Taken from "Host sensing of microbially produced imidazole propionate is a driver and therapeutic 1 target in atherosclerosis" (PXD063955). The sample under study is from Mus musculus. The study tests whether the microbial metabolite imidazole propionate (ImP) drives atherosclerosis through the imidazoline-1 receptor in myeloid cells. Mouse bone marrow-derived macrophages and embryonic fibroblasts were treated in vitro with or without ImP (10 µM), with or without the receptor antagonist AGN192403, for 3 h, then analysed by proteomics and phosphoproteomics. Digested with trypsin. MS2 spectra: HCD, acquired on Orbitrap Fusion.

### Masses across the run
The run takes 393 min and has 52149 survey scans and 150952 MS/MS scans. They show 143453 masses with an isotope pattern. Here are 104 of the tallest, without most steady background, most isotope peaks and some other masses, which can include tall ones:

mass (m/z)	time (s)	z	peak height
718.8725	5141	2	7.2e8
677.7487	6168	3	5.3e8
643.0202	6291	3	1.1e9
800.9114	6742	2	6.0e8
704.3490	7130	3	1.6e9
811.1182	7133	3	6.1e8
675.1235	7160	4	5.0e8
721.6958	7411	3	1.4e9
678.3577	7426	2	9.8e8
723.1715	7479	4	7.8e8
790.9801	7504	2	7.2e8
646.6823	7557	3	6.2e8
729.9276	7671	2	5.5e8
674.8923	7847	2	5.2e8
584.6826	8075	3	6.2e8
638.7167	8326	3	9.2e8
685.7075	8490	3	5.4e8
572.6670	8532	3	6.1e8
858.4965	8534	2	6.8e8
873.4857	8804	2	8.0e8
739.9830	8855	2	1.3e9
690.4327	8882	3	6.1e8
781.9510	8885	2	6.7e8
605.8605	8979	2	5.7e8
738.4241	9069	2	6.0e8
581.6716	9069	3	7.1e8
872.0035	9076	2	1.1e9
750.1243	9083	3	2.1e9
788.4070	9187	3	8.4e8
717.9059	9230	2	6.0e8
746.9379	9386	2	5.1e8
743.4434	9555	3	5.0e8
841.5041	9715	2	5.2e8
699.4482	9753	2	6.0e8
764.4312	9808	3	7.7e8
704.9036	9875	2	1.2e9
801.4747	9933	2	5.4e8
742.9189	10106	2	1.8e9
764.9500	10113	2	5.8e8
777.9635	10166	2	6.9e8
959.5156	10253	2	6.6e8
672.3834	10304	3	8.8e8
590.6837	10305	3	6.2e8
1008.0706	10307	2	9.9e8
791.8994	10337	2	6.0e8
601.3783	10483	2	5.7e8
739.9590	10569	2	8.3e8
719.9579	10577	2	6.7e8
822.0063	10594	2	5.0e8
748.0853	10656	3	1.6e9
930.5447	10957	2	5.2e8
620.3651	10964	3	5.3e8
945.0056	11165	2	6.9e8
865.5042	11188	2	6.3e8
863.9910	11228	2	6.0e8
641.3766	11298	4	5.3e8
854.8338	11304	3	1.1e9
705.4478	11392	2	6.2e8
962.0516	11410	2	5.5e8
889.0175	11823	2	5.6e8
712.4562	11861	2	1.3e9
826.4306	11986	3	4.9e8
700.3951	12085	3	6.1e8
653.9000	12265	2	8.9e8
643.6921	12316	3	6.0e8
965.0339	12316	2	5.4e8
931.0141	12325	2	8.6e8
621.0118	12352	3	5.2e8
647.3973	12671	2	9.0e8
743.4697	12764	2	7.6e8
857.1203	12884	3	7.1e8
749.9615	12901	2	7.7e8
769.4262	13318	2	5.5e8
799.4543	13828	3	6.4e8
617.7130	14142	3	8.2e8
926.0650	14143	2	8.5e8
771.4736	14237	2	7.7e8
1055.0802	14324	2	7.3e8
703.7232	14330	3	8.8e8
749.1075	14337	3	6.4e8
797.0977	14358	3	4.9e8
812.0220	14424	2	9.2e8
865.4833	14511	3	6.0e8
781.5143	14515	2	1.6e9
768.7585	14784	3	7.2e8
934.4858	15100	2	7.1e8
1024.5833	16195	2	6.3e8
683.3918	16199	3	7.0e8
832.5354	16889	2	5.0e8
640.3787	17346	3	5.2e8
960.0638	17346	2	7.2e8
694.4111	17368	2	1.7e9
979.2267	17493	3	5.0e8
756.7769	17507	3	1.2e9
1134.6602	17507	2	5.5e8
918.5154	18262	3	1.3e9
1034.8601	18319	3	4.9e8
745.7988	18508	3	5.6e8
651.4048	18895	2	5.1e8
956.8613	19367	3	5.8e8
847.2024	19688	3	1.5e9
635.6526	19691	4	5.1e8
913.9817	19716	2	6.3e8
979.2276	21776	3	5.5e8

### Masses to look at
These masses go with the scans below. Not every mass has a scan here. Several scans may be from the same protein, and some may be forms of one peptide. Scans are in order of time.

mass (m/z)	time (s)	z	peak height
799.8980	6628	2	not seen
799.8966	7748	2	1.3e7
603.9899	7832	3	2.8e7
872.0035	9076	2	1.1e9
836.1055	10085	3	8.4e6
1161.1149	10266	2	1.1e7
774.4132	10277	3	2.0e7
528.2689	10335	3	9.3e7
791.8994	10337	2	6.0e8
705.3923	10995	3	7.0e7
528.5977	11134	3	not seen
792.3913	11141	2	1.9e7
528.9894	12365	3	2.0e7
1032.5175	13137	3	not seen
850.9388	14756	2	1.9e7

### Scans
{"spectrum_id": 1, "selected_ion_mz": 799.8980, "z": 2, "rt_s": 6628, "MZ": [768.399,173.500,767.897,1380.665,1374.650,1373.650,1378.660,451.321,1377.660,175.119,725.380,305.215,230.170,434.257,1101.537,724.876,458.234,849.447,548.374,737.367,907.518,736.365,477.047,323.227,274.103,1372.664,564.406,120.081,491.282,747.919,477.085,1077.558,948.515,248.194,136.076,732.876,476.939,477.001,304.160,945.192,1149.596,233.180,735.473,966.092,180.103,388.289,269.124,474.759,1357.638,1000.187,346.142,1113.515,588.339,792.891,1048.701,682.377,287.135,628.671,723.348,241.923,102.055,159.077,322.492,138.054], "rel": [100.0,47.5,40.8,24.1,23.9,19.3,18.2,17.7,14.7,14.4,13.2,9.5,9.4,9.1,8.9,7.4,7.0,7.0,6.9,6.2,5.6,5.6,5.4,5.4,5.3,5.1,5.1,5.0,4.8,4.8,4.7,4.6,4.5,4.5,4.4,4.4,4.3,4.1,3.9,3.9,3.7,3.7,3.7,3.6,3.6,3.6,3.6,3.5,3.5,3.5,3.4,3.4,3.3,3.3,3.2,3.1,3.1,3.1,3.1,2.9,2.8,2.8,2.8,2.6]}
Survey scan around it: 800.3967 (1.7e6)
Putative peptide: [TMTpro]-EGMNIVEAM[Oxidation]ER
Confidence: 90%
Source protein: Peptidyl-prolyl cis-trans isomerase A (Ppia, P17742)
Fragment matches:
| m/z | ion |
|---|---|
| 102.06 | Imm-E |
| 175.12 | y1 |
| 287.14 | y2-NH3 |
| 304.16 | y2 |
| 305.22 | tag ion |
| 434.26 | b1 |
| 458.23 | y4-CH4SO |
| 491.28 | b2 |
| 736.37 | b4 |
| 767.90 | precursor-CH4SO++ |
| 849.45 | b5 |
| 948.52 | b6 |
| 1077.56 | b7 |
| 1101.54 | y10-CH4SO |

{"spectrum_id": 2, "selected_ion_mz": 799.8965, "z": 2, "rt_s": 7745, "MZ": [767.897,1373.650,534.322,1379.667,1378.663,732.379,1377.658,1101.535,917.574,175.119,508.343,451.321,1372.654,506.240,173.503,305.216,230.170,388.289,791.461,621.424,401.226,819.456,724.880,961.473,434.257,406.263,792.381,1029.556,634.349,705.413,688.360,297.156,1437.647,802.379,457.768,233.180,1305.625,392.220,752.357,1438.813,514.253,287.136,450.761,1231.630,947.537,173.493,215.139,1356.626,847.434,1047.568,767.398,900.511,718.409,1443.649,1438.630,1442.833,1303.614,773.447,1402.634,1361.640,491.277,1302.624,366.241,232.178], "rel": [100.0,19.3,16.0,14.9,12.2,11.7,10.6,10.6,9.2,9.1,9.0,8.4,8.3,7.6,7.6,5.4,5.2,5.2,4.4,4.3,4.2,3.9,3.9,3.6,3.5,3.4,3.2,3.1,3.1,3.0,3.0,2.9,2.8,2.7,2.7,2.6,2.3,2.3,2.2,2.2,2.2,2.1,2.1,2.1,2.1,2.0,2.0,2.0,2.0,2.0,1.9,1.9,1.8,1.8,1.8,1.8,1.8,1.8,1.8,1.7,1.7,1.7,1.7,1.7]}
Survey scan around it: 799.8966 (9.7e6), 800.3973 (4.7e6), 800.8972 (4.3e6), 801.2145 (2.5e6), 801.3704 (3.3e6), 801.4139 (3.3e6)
Same precursor as scan 1, but 19 min later. A modification may sit on another residue here, which would move the fragments between the two sites. Shared peaks include scan 1's b1, b2 and y1.
Putative peptide: [TMTpro]-EGM[Oxidation]NIVEAMER
Confidence: 90%
Source protein: Peptidyl-prolyl cis-trans isomerase A (Ppia, P17742)
Fragment matches:
| m/z | ion |
|---|---|
| 175.12 | y1 |
| 287.14 | y2-NH3 |
| 305.22 | tag ion |
| 406.26 | a1 |
| 434.26 | b1 |
| 491.28 | b2 |
| 506.24 | y4 |
| 688.36 | b4-CH4SO |
| 752.36 | b4 |
| 767.90 | precursor-CH4SO++ |
| 847.43 | y7 |
| 900.51 | b6-CH4SO |
| 961.47 | y8 |
| 1029.56 | b7-CH4SO |
| 1101.54 | y10-CH4SO |
| 1231.63 | b9-CH4SO |

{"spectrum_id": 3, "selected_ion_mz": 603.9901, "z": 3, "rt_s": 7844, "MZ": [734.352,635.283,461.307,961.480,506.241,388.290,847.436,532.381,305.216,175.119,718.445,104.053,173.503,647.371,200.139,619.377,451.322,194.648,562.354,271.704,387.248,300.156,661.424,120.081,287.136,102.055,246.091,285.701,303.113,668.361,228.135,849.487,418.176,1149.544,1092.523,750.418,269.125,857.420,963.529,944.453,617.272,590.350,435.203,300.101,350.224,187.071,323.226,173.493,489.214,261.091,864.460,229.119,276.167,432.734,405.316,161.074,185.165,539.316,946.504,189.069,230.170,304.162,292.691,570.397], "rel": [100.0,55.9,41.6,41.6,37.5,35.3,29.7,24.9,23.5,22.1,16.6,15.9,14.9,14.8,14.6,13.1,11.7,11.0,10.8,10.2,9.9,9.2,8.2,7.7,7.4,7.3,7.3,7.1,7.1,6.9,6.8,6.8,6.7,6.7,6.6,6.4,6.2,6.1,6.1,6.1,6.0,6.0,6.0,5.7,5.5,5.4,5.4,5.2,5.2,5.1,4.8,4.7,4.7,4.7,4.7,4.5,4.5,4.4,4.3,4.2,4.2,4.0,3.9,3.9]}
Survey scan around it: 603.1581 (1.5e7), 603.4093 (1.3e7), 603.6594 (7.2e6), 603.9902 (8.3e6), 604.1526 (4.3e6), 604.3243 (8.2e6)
Against scan 2, the neutral mass is about 211.17 Da heavier. Recurring here: scan 2's y1, y4, y7 and y8. Moved by the same mass: scan 2's b4 to 963.53 (b6 here).
Putative peptide: VK[TMTpro]EGMNIVEAMER
Confidence: 99%
Source protein: Peptidyl-prolyl cis-trans isomerase A (Ppia, P17742)
Fragment matches:
| m/z | ion |
|---|---|
| 102.06 | Imm-E |
| 104.05 | Imm-M |
| 161.07 | int GM-CO |
| 175.12 | y1 |
| 187.07 | int EG |
| 189.07 | int GM |
| 200.14 | int NI-CO |
| 228.14 | int NI |
| 229.12 | int VE |
| 246.09 | int MN |
| 261.09 | int ME |
| 287.14 | y2-NH3 |
| 300.16 | int VEA |
| 303.11 | int GMN |
| 304.16 | y2 |
| 305.22 | tag ion |
| 418.18 | y3-NH3 |
| 435.20 | y3 |
| 489.21 | y4-NH3 |
| 506.24 | y4 |
| 532.38 | b2 |
| 562.35 | int K[TMTpro]E |
| 617.27 | y5-H2O |
| 619.38 | int K[TMTpro]EG |
| 635.28 | y5 |
| 661.42 | b3 |
| 718.45 | b4 |
| 734.35 | y6 |
| 750.42 | int K[TMTpro]EGM |
| 847.44 | y7 |
| 849.49 | b5 |
| 944.45 | y8-NH3 |
| 946.50 | b6-NH3 |
| 961.48 | y8 |
| 963.53 | b6 |
| 1092.52 | y9 |
| 1149.54 | y10 |

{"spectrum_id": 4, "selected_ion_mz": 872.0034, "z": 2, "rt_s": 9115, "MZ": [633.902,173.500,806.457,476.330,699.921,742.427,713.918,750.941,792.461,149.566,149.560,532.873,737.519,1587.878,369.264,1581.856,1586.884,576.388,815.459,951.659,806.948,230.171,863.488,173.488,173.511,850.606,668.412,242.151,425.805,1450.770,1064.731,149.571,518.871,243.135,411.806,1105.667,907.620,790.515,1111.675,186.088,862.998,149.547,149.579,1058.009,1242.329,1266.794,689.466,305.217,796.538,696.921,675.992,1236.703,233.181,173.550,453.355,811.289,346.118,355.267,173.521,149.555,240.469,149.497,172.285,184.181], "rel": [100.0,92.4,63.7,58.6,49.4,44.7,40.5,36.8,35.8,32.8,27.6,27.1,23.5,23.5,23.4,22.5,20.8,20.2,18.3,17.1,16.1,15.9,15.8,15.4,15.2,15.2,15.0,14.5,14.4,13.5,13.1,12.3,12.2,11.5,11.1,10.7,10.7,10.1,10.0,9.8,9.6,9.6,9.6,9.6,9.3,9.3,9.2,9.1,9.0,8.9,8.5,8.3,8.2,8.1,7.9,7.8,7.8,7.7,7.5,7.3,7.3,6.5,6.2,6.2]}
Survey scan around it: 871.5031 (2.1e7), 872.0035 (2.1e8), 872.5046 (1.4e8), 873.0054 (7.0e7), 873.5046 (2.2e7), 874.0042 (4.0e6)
Putative peptide: [TMTpro]-K[TMTpro]ITISDC[Carbamidomethyl]GQL
Confidence: 99%
Source protein: Peptidyl-prolyl cis-trans isomerase A (Ppia, P17742)
Fragment matches:
| m/z | ion |
|---|---|
| 242.15 | y2-H2O |
| 243.14 | y2-NH3 |
| 305.22 | tag ion |
| 346.12 | int C[Carbamidomethyl]GQ |
| 576.39 | b5++ |
| 633.90 | b6++ |
| 713.92 | b7++ |
| 737.52 | b1 |
| 742.43 | b8++ |
| 806.46 | b9++ |
| 850.61 | b2 |
| 863.00 | precursor-H2O++ |
| 863.49 | precursor-NH3++ |
| 951.66 | b3 |
| 1064.73 | b4 |
| 1266.79 | b6 |

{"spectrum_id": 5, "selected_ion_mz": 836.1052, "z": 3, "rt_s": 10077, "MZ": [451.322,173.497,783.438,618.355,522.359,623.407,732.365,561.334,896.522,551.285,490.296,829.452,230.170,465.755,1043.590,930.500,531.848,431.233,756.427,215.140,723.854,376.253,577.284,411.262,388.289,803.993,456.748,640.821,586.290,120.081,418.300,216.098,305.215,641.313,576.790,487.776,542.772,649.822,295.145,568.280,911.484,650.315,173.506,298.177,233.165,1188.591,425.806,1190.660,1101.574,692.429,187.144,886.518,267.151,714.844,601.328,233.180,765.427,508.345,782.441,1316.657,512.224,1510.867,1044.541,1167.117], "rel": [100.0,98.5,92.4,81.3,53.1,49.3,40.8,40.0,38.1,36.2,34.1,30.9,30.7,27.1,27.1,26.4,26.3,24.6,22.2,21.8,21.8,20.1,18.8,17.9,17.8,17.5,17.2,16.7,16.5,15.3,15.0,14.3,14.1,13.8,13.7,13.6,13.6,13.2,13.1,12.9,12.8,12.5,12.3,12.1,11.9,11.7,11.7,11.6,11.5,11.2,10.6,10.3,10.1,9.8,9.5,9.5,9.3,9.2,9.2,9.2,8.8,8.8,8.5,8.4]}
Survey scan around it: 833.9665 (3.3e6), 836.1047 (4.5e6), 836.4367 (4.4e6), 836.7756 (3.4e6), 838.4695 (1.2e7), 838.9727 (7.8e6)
Putative peptide: [TMTpro]-ANAGPNTNGSQFFIC[Carbamidomethyl]TAK[TMTpro]
Confidence: 99%
Source protein: Peptidyl-prolyl cis-trans isomerase A (Ppia, P17742)
Fragment matches:
| m/z | ion |
|---|---|
| 120.08 | Imm-F |
| 216.10 | int NT |
| 267.15 | int FF-CO |
| 295.15 | int FF |
| 305.22 | tag ion |
| 376.25 | b1 |
| 451.32 | y1 |
| 490.30 | b2 |
| 522.36 | y2 |
| 561.33 | b3 |
| 601.33 | b4-NH3 |
| 618.36 | b4 |
| 623.41 | y3 |
| 765.43 | y4-H2O |
| 783.44 | y4 |
| 829.45 | b6 |
| 896.52 | y5 |
| 930.50 | b7 |
| 1043.59 | y6 |
| 1044.54 | b8 |
| 1101.57 | b9 |
| 1188.59 | b10 |
| 1190.66 | y7 |
| 1316.66 | b11 |

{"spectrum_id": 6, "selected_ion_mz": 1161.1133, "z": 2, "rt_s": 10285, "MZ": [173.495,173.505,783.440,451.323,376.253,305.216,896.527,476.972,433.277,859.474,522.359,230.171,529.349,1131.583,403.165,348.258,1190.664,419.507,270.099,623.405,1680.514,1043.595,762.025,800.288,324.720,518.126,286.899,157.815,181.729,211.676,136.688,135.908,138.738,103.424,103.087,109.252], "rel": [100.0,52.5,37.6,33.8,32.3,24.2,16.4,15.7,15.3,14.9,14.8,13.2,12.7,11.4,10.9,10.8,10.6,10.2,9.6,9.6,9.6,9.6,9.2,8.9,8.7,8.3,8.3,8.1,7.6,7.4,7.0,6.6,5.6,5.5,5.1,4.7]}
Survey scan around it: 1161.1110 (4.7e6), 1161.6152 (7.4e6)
Relative to scan 5, the neutral mass is about 185.08 Da lighter. The peaks in common include that scan's b1, y1, y2, y3, y4, y5, y6 and y7. Shifted by that mass: that scan's b4 to 433.28 (b2 here), b8 to 859.47 (b6 here), b11 to 1131.58 (b9 here).
Putative peptide: [TMTpro]-AGPNTNGSQFFIC[Carbamidomethyl]TAK[TMTpro]
Confidence: 99%
Source protein: Peptidyl-prolyl cis-trans isomerase A (Ppia, P17742)
Fragment matches:
| m/z | ion |
|---|---|
| 305.22 | tag ion |
| 348.26 | a1 |
| 376.25 | b1 |
| 433.28 | b2 |
| 451.32 | y1 |
| 522.36 | y2 |
| 623.41 | y3 |
| 783.44 | y4 |
| 859.47 | b6 |
| 896.53 | y5 |
| 1043.60 | y6 |
| 1131.58 | b9 |
| 1190.66 | y7 |

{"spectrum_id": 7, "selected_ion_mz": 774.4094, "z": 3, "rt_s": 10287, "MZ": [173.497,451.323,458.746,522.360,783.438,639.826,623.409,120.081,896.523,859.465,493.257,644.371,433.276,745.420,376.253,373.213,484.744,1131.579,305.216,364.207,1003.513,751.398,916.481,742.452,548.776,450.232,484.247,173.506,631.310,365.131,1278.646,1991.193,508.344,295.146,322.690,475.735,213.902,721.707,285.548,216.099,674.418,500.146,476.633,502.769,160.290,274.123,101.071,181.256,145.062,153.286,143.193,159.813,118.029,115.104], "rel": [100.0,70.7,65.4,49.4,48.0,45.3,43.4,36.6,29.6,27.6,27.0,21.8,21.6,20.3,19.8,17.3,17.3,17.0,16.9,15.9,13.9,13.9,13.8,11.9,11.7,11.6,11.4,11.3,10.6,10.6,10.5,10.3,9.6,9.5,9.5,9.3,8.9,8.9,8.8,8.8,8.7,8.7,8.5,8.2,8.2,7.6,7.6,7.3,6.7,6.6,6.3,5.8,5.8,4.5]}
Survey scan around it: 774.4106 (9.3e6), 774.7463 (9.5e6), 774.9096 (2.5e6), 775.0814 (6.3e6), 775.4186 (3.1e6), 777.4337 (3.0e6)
Same neutral mass as scan 6, at another charge and at about the same time. Shared peaks include that scan's b2, b6, b9, y1, y2, y3, y4 and y5.
Putative peptide: [TMTpro]-AGPNTNGSQFFIC[Carbamidomethyl]TAK[TMTpro]
Confidence: 99%
Source protein: Peptidyl-prolyl cis-trans isomerase A (Ppia, P17742)
Fragment matches:
| m/z | ion |
|---|---|
| 101.07 | Imm-Q |
| 120.08 | Imm-F |
| 145.06 | int GS |
| 216.10 | int NT |
| 274.12 | int IC[Carbamidomethyl] |
| 295.15 | int FF |
| 305.22 | tag ion |
| 376.25 | b1 |
| 433.28 | b2 |
| 451.32 | y1 |
| 522.36 | y2 |
| 623.41 | y3 |
| 644.37 | b4 |
| 745.42 | b5 |
| 783.44 | y4 |
| 859.47 | b6 |
| 896.52 | y5 |
| 916.48 | b7 |
| 1003.51 | b8 |
| 1131.58 | b9 |
| 1278.65 | b10 |

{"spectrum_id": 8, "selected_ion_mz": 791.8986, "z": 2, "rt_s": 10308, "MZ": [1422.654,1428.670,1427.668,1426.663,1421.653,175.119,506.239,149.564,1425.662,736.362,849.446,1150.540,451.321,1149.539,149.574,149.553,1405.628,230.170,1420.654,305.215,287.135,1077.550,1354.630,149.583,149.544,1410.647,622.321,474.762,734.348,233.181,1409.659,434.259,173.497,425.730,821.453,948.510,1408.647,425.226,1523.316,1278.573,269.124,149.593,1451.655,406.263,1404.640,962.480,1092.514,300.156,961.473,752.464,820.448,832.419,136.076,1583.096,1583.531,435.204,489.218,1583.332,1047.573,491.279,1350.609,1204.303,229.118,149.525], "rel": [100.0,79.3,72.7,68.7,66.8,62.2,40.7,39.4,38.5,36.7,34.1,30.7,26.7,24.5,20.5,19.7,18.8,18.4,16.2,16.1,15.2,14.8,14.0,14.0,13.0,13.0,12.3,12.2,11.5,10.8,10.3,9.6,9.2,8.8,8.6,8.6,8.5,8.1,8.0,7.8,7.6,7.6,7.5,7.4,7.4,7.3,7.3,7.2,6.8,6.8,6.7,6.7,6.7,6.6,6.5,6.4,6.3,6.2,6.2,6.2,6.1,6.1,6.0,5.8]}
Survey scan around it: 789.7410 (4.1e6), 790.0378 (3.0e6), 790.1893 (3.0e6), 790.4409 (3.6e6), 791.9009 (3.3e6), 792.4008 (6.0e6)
Against scan 2, this peptide measures about 16.00 Da lighter. Shared peaks include scan 2's b1, b2, y1, y4 and y8. Shifted by that mass: that scan's b4 to 736.36.
Putative peptide: [TMTpro]-EGMNIVEAMER
Confidence: 99%
Source protein: Peptidyl-prolyl cis-trans isomerase A (Ppia, P17742)
Fragment matches:
| m/z | ion |
|---|---|
| 175.12 | y1 |
| 287.14 | y2-NH3 |
| 300.16 | int VEA |
| 305.22 | tag ion |
| 406.26 | a1 |
| 434.26 | b1 |
| 435.20 | y3 |
| 489.22 | y4-NH3 |
| 491.28 | b2 |
| 506.24 | y4 |
| 622.32 | b3 |
| 734.35 | y6 |
| 736.36 | b4 |
| 821.45 | a5 |
| 832.42 | b5-NH3 |
| 849.45 | b5 |
| 948.51 | b6 |
| 961.47 | y8 |
| 962.48 | y8 M+1 |
| 1077.55 | b7 |
| 1092.51 | y9 |
| 1149.54 | y10 |
| 1150.54 | y10 M+1 |

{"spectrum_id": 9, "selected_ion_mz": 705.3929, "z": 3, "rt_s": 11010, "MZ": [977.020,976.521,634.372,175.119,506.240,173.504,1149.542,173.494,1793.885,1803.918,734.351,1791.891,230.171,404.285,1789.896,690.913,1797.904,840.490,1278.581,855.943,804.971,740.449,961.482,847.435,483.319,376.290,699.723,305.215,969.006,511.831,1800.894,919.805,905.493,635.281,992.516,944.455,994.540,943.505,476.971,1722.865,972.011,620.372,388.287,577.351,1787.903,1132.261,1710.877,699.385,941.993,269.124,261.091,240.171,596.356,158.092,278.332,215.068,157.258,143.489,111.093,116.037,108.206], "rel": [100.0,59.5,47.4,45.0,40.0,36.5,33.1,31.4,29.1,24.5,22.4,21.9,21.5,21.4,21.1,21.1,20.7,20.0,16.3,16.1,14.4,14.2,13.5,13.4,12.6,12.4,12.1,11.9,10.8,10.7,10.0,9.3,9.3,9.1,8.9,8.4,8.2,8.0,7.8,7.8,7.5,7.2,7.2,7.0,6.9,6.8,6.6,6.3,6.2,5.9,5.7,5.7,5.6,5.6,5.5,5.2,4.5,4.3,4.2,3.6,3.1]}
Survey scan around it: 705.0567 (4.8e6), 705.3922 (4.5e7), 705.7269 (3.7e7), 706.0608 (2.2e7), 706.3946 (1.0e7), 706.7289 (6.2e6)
Relative to scan 3, the neutral mass is about 304.21 Da heavier. Recurring here: that scan's y1, y4, y5, y6, y7, y8 and y10.
Putative peptide: [TMTpro]-VK[TMTpro]EGMNIVEAMER
Confidence: 99%
Source protein: Peptidyl-prolyl cis-trans isomerase A (Ppia, P17742)
Fragment matches:
| m/z | ion |
|---|---|
| 158.09 | y1-NH3 |
| 175.12 | y1 |
| 261.09 | int ME |
| 305.22 | tag ion |
| 376.29 | a1 |
| 404.29 | b1 |
| 483.32 | b3++ |
| 506.24 | y4 |
| 511.83 | b4++ |
| 577.35 | b5++ |
| 634.37 | b6++ |
| 635.28 | y5 |
| 690.91 | b7++ |
| 699.39 | precursor-H2O+++ |
| 699.72 | precursor-NH3+++ |
| 734.35 | y6 |
| 740.45 | b8++ |
| 804.97 | b9++ |
| 840.49 | b10++ |
| 847.44 | y7 |
| 855.94 | y12++ |
| 944.46 | y8-NH3 |
| 961.48 | y8 |
| 1149.54 | y10 |
| 1278.58 | y11 |
| 1710.88 | y12 |

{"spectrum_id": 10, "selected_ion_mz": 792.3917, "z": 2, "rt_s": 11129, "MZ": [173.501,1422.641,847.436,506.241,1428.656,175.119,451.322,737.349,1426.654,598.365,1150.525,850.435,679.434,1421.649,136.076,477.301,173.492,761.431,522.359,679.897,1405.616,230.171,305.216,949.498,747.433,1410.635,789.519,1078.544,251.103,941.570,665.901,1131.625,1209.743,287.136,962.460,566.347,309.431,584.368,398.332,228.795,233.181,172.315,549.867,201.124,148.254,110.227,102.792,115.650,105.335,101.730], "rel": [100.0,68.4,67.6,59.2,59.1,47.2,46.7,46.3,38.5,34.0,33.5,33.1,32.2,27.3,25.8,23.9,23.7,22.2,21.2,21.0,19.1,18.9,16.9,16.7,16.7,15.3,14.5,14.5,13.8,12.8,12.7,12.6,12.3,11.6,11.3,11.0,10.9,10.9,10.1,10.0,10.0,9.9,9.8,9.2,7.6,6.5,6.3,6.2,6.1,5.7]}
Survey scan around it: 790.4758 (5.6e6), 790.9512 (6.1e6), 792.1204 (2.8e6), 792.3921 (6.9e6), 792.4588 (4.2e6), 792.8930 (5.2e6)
Against scan 8, the neutral mass is about 0.99 Da heavier. The peaks in common include scan 8's y1 and y4. Shifted by that mass: scan 8's b4 to 737.35, b5 to 850.44, b6 to 949.50, b7 to 1078.54, y8 to 962.46.
Putative peptide: [TMTpro]-EGMN[Deamidated]IVEAMER
Confidence: 99%
Source protein: Peptidyl-prolyl cis-trans isomerase A (Ppia, P17742)
Fragment matches:
| m/z | ion |
|---|---|
| 175.12 | y1 |
| 287.14 | y2-NH3 |
| 305.22 | tag ion |
| 506.24 | y4 |
| 737.35 | b4 |
| 847.44 | y7 |
| 850.44 | b5 |
| 949.50 | b6 |
| 962.46 | y8 |
| 1078.54 | b7 |
| 1150.53 | y10 |

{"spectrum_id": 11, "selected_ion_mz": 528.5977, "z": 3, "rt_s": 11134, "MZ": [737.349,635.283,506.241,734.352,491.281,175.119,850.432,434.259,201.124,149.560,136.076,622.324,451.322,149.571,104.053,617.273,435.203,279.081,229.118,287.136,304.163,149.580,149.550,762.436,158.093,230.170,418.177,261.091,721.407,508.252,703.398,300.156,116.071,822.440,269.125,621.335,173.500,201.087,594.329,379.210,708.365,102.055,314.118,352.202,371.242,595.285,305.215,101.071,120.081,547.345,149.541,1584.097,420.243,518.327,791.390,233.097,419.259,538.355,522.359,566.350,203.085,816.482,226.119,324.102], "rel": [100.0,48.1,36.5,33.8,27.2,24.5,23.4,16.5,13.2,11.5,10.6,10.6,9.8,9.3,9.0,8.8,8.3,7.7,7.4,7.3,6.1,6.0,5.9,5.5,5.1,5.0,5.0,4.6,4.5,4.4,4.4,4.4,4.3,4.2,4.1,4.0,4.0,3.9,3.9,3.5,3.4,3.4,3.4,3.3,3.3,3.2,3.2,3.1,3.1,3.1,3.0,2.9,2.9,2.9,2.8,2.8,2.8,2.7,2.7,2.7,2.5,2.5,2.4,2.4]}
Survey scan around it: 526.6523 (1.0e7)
Same neutral mass as scan 10, in a different charge state and at about the same time. Recurring here: that scan's b4, b5, y1 and y4.
Putative peptide: [TMTpro]-EGMN[Deamidated]IVEAMER
Confidence: 99%
Source protein: Peptidyl-prolyl cis-trans isomerase A (Ppia, P17742)
Fragment matches:
| m/z | ion |
|---|---|
| 102.06 | Imm-E |
| 104.05 | Imm-M |
| 158.09 | y1-NH3 |
| 175.12 | y1 |
| 201.09 | int EA |
| 201.12 | int N[Deamidated]I-CO |
| 203.09 | int AM |
| 229.12 | int N[Deamidated]I |
| 233.10 | int ME-CO |
| 261.09 | int ME |
| 287.14 | y2-NH3 |
| 300.16 | int VEA |
| 304.16 | y2 |
| 305.22 | tag ion |
| 418.18 | y3-NH3 |
| 434.26 | b1 |
| 435.20 | y3 |
| 491.28 | b2 |
| 506.24 | y4 |
| 594.33 | a3 |
| 617.27 | y5-H2O |
| 622.32 | b3 |
| 635.28 | y5 |
| 734.35 | y6 |
| 737.35 | b4 |
| 822.44 | a5 |
| 850.43 | b5 |

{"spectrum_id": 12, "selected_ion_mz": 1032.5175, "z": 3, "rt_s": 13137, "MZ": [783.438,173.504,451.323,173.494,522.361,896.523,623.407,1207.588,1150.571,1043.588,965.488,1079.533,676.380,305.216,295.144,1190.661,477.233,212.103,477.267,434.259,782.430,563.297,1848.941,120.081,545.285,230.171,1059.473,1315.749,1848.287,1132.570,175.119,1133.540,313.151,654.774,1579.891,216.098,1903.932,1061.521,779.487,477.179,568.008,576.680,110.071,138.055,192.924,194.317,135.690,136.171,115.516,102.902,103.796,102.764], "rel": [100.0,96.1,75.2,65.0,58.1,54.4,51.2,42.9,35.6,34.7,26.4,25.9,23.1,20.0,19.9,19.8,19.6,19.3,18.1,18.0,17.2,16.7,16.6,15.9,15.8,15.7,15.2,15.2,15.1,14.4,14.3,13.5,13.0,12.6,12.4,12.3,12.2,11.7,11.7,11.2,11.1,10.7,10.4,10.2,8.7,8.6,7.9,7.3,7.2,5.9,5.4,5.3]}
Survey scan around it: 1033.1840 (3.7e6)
Compared with scan 5, this peptide measures about 589.24 Da heavier. The peaks in common include scan 5's y1, y2, y3, y4, y5, y6 and y7. Shifted by that mass: scan 5's b1 to 965.49 (b10 here), b2 to 1079.53 (b11 here), b3 to 1150.57 (b12 here), b4 to 1207.59 (b13 here).
Putative peptide: HTGPGILSMANAGPNTNGSQFFIC[Carbamidomethyl]TAK[TMTpro]
Confidence: 99%
Source protein: Peptidyl-prolyl cis-trans isomerase A (Ppia, P17742)
Fragment matches:
| m/z | ion |
|---|---|
| 110.07 | Imm-H |
| 120.08 | Imm-F |
| 212.10 | int PN |
| 216.10 | int NT |
| 295.14 | int FF |
| 305.22 | tag ion |
| 313.15 | int PNT |
| 451.32 | y1 |
| 522.36 | y2 |
| 545.29 | b6-H2O |
| 563.30 | b6 |
| 623.41 | y3 |
| 676.38 | b7 |
| 783.44 | y4 |
| 896.52 | y5 |
| 965.49 | b10 |
| 1043.59 | y6 |
| 1061.52 | b11-H2O |
| 1079.53 | b11 |
| 1132.57 | b12-H2O |
| 1133.54 | b12-NH3 |
| 1150.57 | b12 |
| 1190.66 | y7 |
| 1207.59 | b13 |

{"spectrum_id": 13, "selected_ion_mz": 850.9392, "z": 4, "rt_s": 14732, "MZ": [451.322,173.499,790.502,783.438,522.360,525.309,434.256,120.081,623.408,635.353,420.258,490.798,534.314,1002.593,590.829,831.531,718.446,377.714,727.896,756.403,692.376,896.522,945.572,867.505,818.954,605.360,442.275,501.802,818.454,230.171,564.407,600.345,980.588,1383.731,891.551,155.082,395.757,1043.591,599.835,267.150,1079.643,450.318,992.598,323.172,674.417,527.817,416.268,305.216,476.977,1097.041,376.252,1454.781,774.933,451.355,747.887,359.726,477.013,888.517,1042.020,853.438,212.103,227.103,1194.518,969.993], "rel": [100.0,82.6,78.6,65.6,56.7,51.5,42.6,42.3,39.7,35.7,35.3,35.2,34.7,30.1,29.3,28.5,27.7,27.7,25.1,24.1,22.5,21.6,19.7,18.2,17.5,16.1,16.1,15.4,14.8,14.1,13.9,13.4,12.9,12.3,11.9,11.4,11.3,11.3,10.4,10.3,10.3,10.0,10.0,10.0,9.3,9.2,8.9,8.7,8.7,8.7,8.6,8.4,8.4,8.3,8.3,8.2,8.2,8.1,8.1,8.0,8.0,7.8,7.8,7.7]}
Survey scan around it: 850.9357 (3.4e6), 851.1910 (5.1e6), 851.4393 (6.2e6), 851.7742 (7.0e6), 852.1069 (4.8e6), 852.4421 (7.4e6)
Compared with scan 12, this peptide measures about 305.20 Da heavier. Shared peaks include that scan's y1, y2, y3, y4, y5 and y6.
Putative peptide: [TMTpro]-HTGPGILSMANAGPNTN[Deamidated]GSQFFIC[Carbamidomethyl]TAK[TMTpro]
Confidence: 80%
Lower-ranked matches: [TMTpro]-HTGPGILSMANAGPN[Deamidated]TNGSQFFIC[Carbamidomethyl]TAK[TMTpro] - 15%
Localization is not certain.
Source protein: Peptidyl-prolyl cis-trans isomerase A (Ppia, P17742)
Fragment matches, taking the likeliest candidate:
| m/z | ion |
|---|---|
| 120.08 | Imm-F |
| 155.08 | int GP |
| 212.10 | int PN |
| 305.22 | tag ion |
| 377.71 | b5++ |
| 434.26 | b6++ |
| 442.28 | b1 |
| 451.32 | y1 |
| 490.80 | b7++ |
| 522.36 | y2 |
| 525.31 | b2-H2O |
| 534.31 | b8++ |
| 590.83 | b9-H2O++ |
| 599.84 | b9++ |
| 600.35 | b3 |
| 623.41 | y3 |
| 635.35 | b10++ |
| 692.38 | b11++ |
| 727.90 | b12++ |
| 747.89 | b13-NH3++ |
| 756.40 | b13++ |
| 783.44 | y4 |
| 853.44 | b15-NH3++ |
| 867.51 | b6 |
| 896.52 | y5 |
| 969.99 | b17++ |
| 980.59 | b7 |
| 1042.02 | b19++ |
| 1043.59 | y6 |
| 1097.04 | b20-H2O++ |
| 1383.73 | b11 |
| 1454.78 | b12 |

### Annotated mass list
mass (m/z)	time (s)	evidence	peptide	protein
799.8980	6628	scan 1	[TMTpro]-EGMNIVEAM[Oxidation]ER	Ppia
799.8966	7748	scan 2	[TMTpro]-EGM[Oxidation]NIVEAMER	Ppia
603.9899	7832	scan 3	VK[TMTpro]EGMNIVEAMER	Ppia
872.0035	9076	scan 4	[TMTpro]-K[TMTpro]ITISDC[Carbamidomethyl]GQL	Ppia
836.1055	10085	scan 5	[TMTpro]-ANAGPNTNGSQFFIC[Carbamidomethyl]TAK[TMTpro]	Ppia
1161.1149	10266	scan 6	[TMTpro]-AGPNTNGSQFFIC[Carbamidomethyl]TAK[TMTpro]	Ppia
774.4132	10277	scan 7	[TMTpro]-AGPNTNGSQFFIC[Carbamidomethyl]TAK[TMTpro]	Ppia
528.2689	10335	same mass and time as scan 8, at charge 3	[TMTpro]-EGMNIVEAMER	Ppia
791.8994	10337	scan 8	[TMTpro]-EGMNIVEAMER	Ppia
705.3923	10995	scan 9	[TMTpro]-VK[TMTpro]EGMNIVEAMER	Ppia
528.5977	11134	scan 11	[TMTpro]-EGMN[Deamidated]IVEAMER	Ppia
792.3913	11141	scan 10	[TMTpro]-EGMN[Deamidated]IVEAMER	Ppia
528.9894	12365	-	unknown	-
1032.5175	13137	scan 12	HTGPGILSMANAGPNTNGSQFFIC[Carbamidomethyl]TAK[TMTpro]	Ppia
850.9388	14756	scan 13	[TMTpro]-HTGPGILSMANAGPNTN[Deamidated]GSQFFIC[Carbamidomethyl]TAK[TMTpro] (site uncertain)	Ppia

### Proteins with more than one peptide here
- Scans 1, 2, 3, 4, 5, 6, 7, 8, 9, 10, 11, 12 and 13: 6 peptides of Peptidyl-prolyl cis-trans isomerase A (Ppia, P17742). These scans cover residues 92-118, 132-144 and 155-164 of its 164 residues.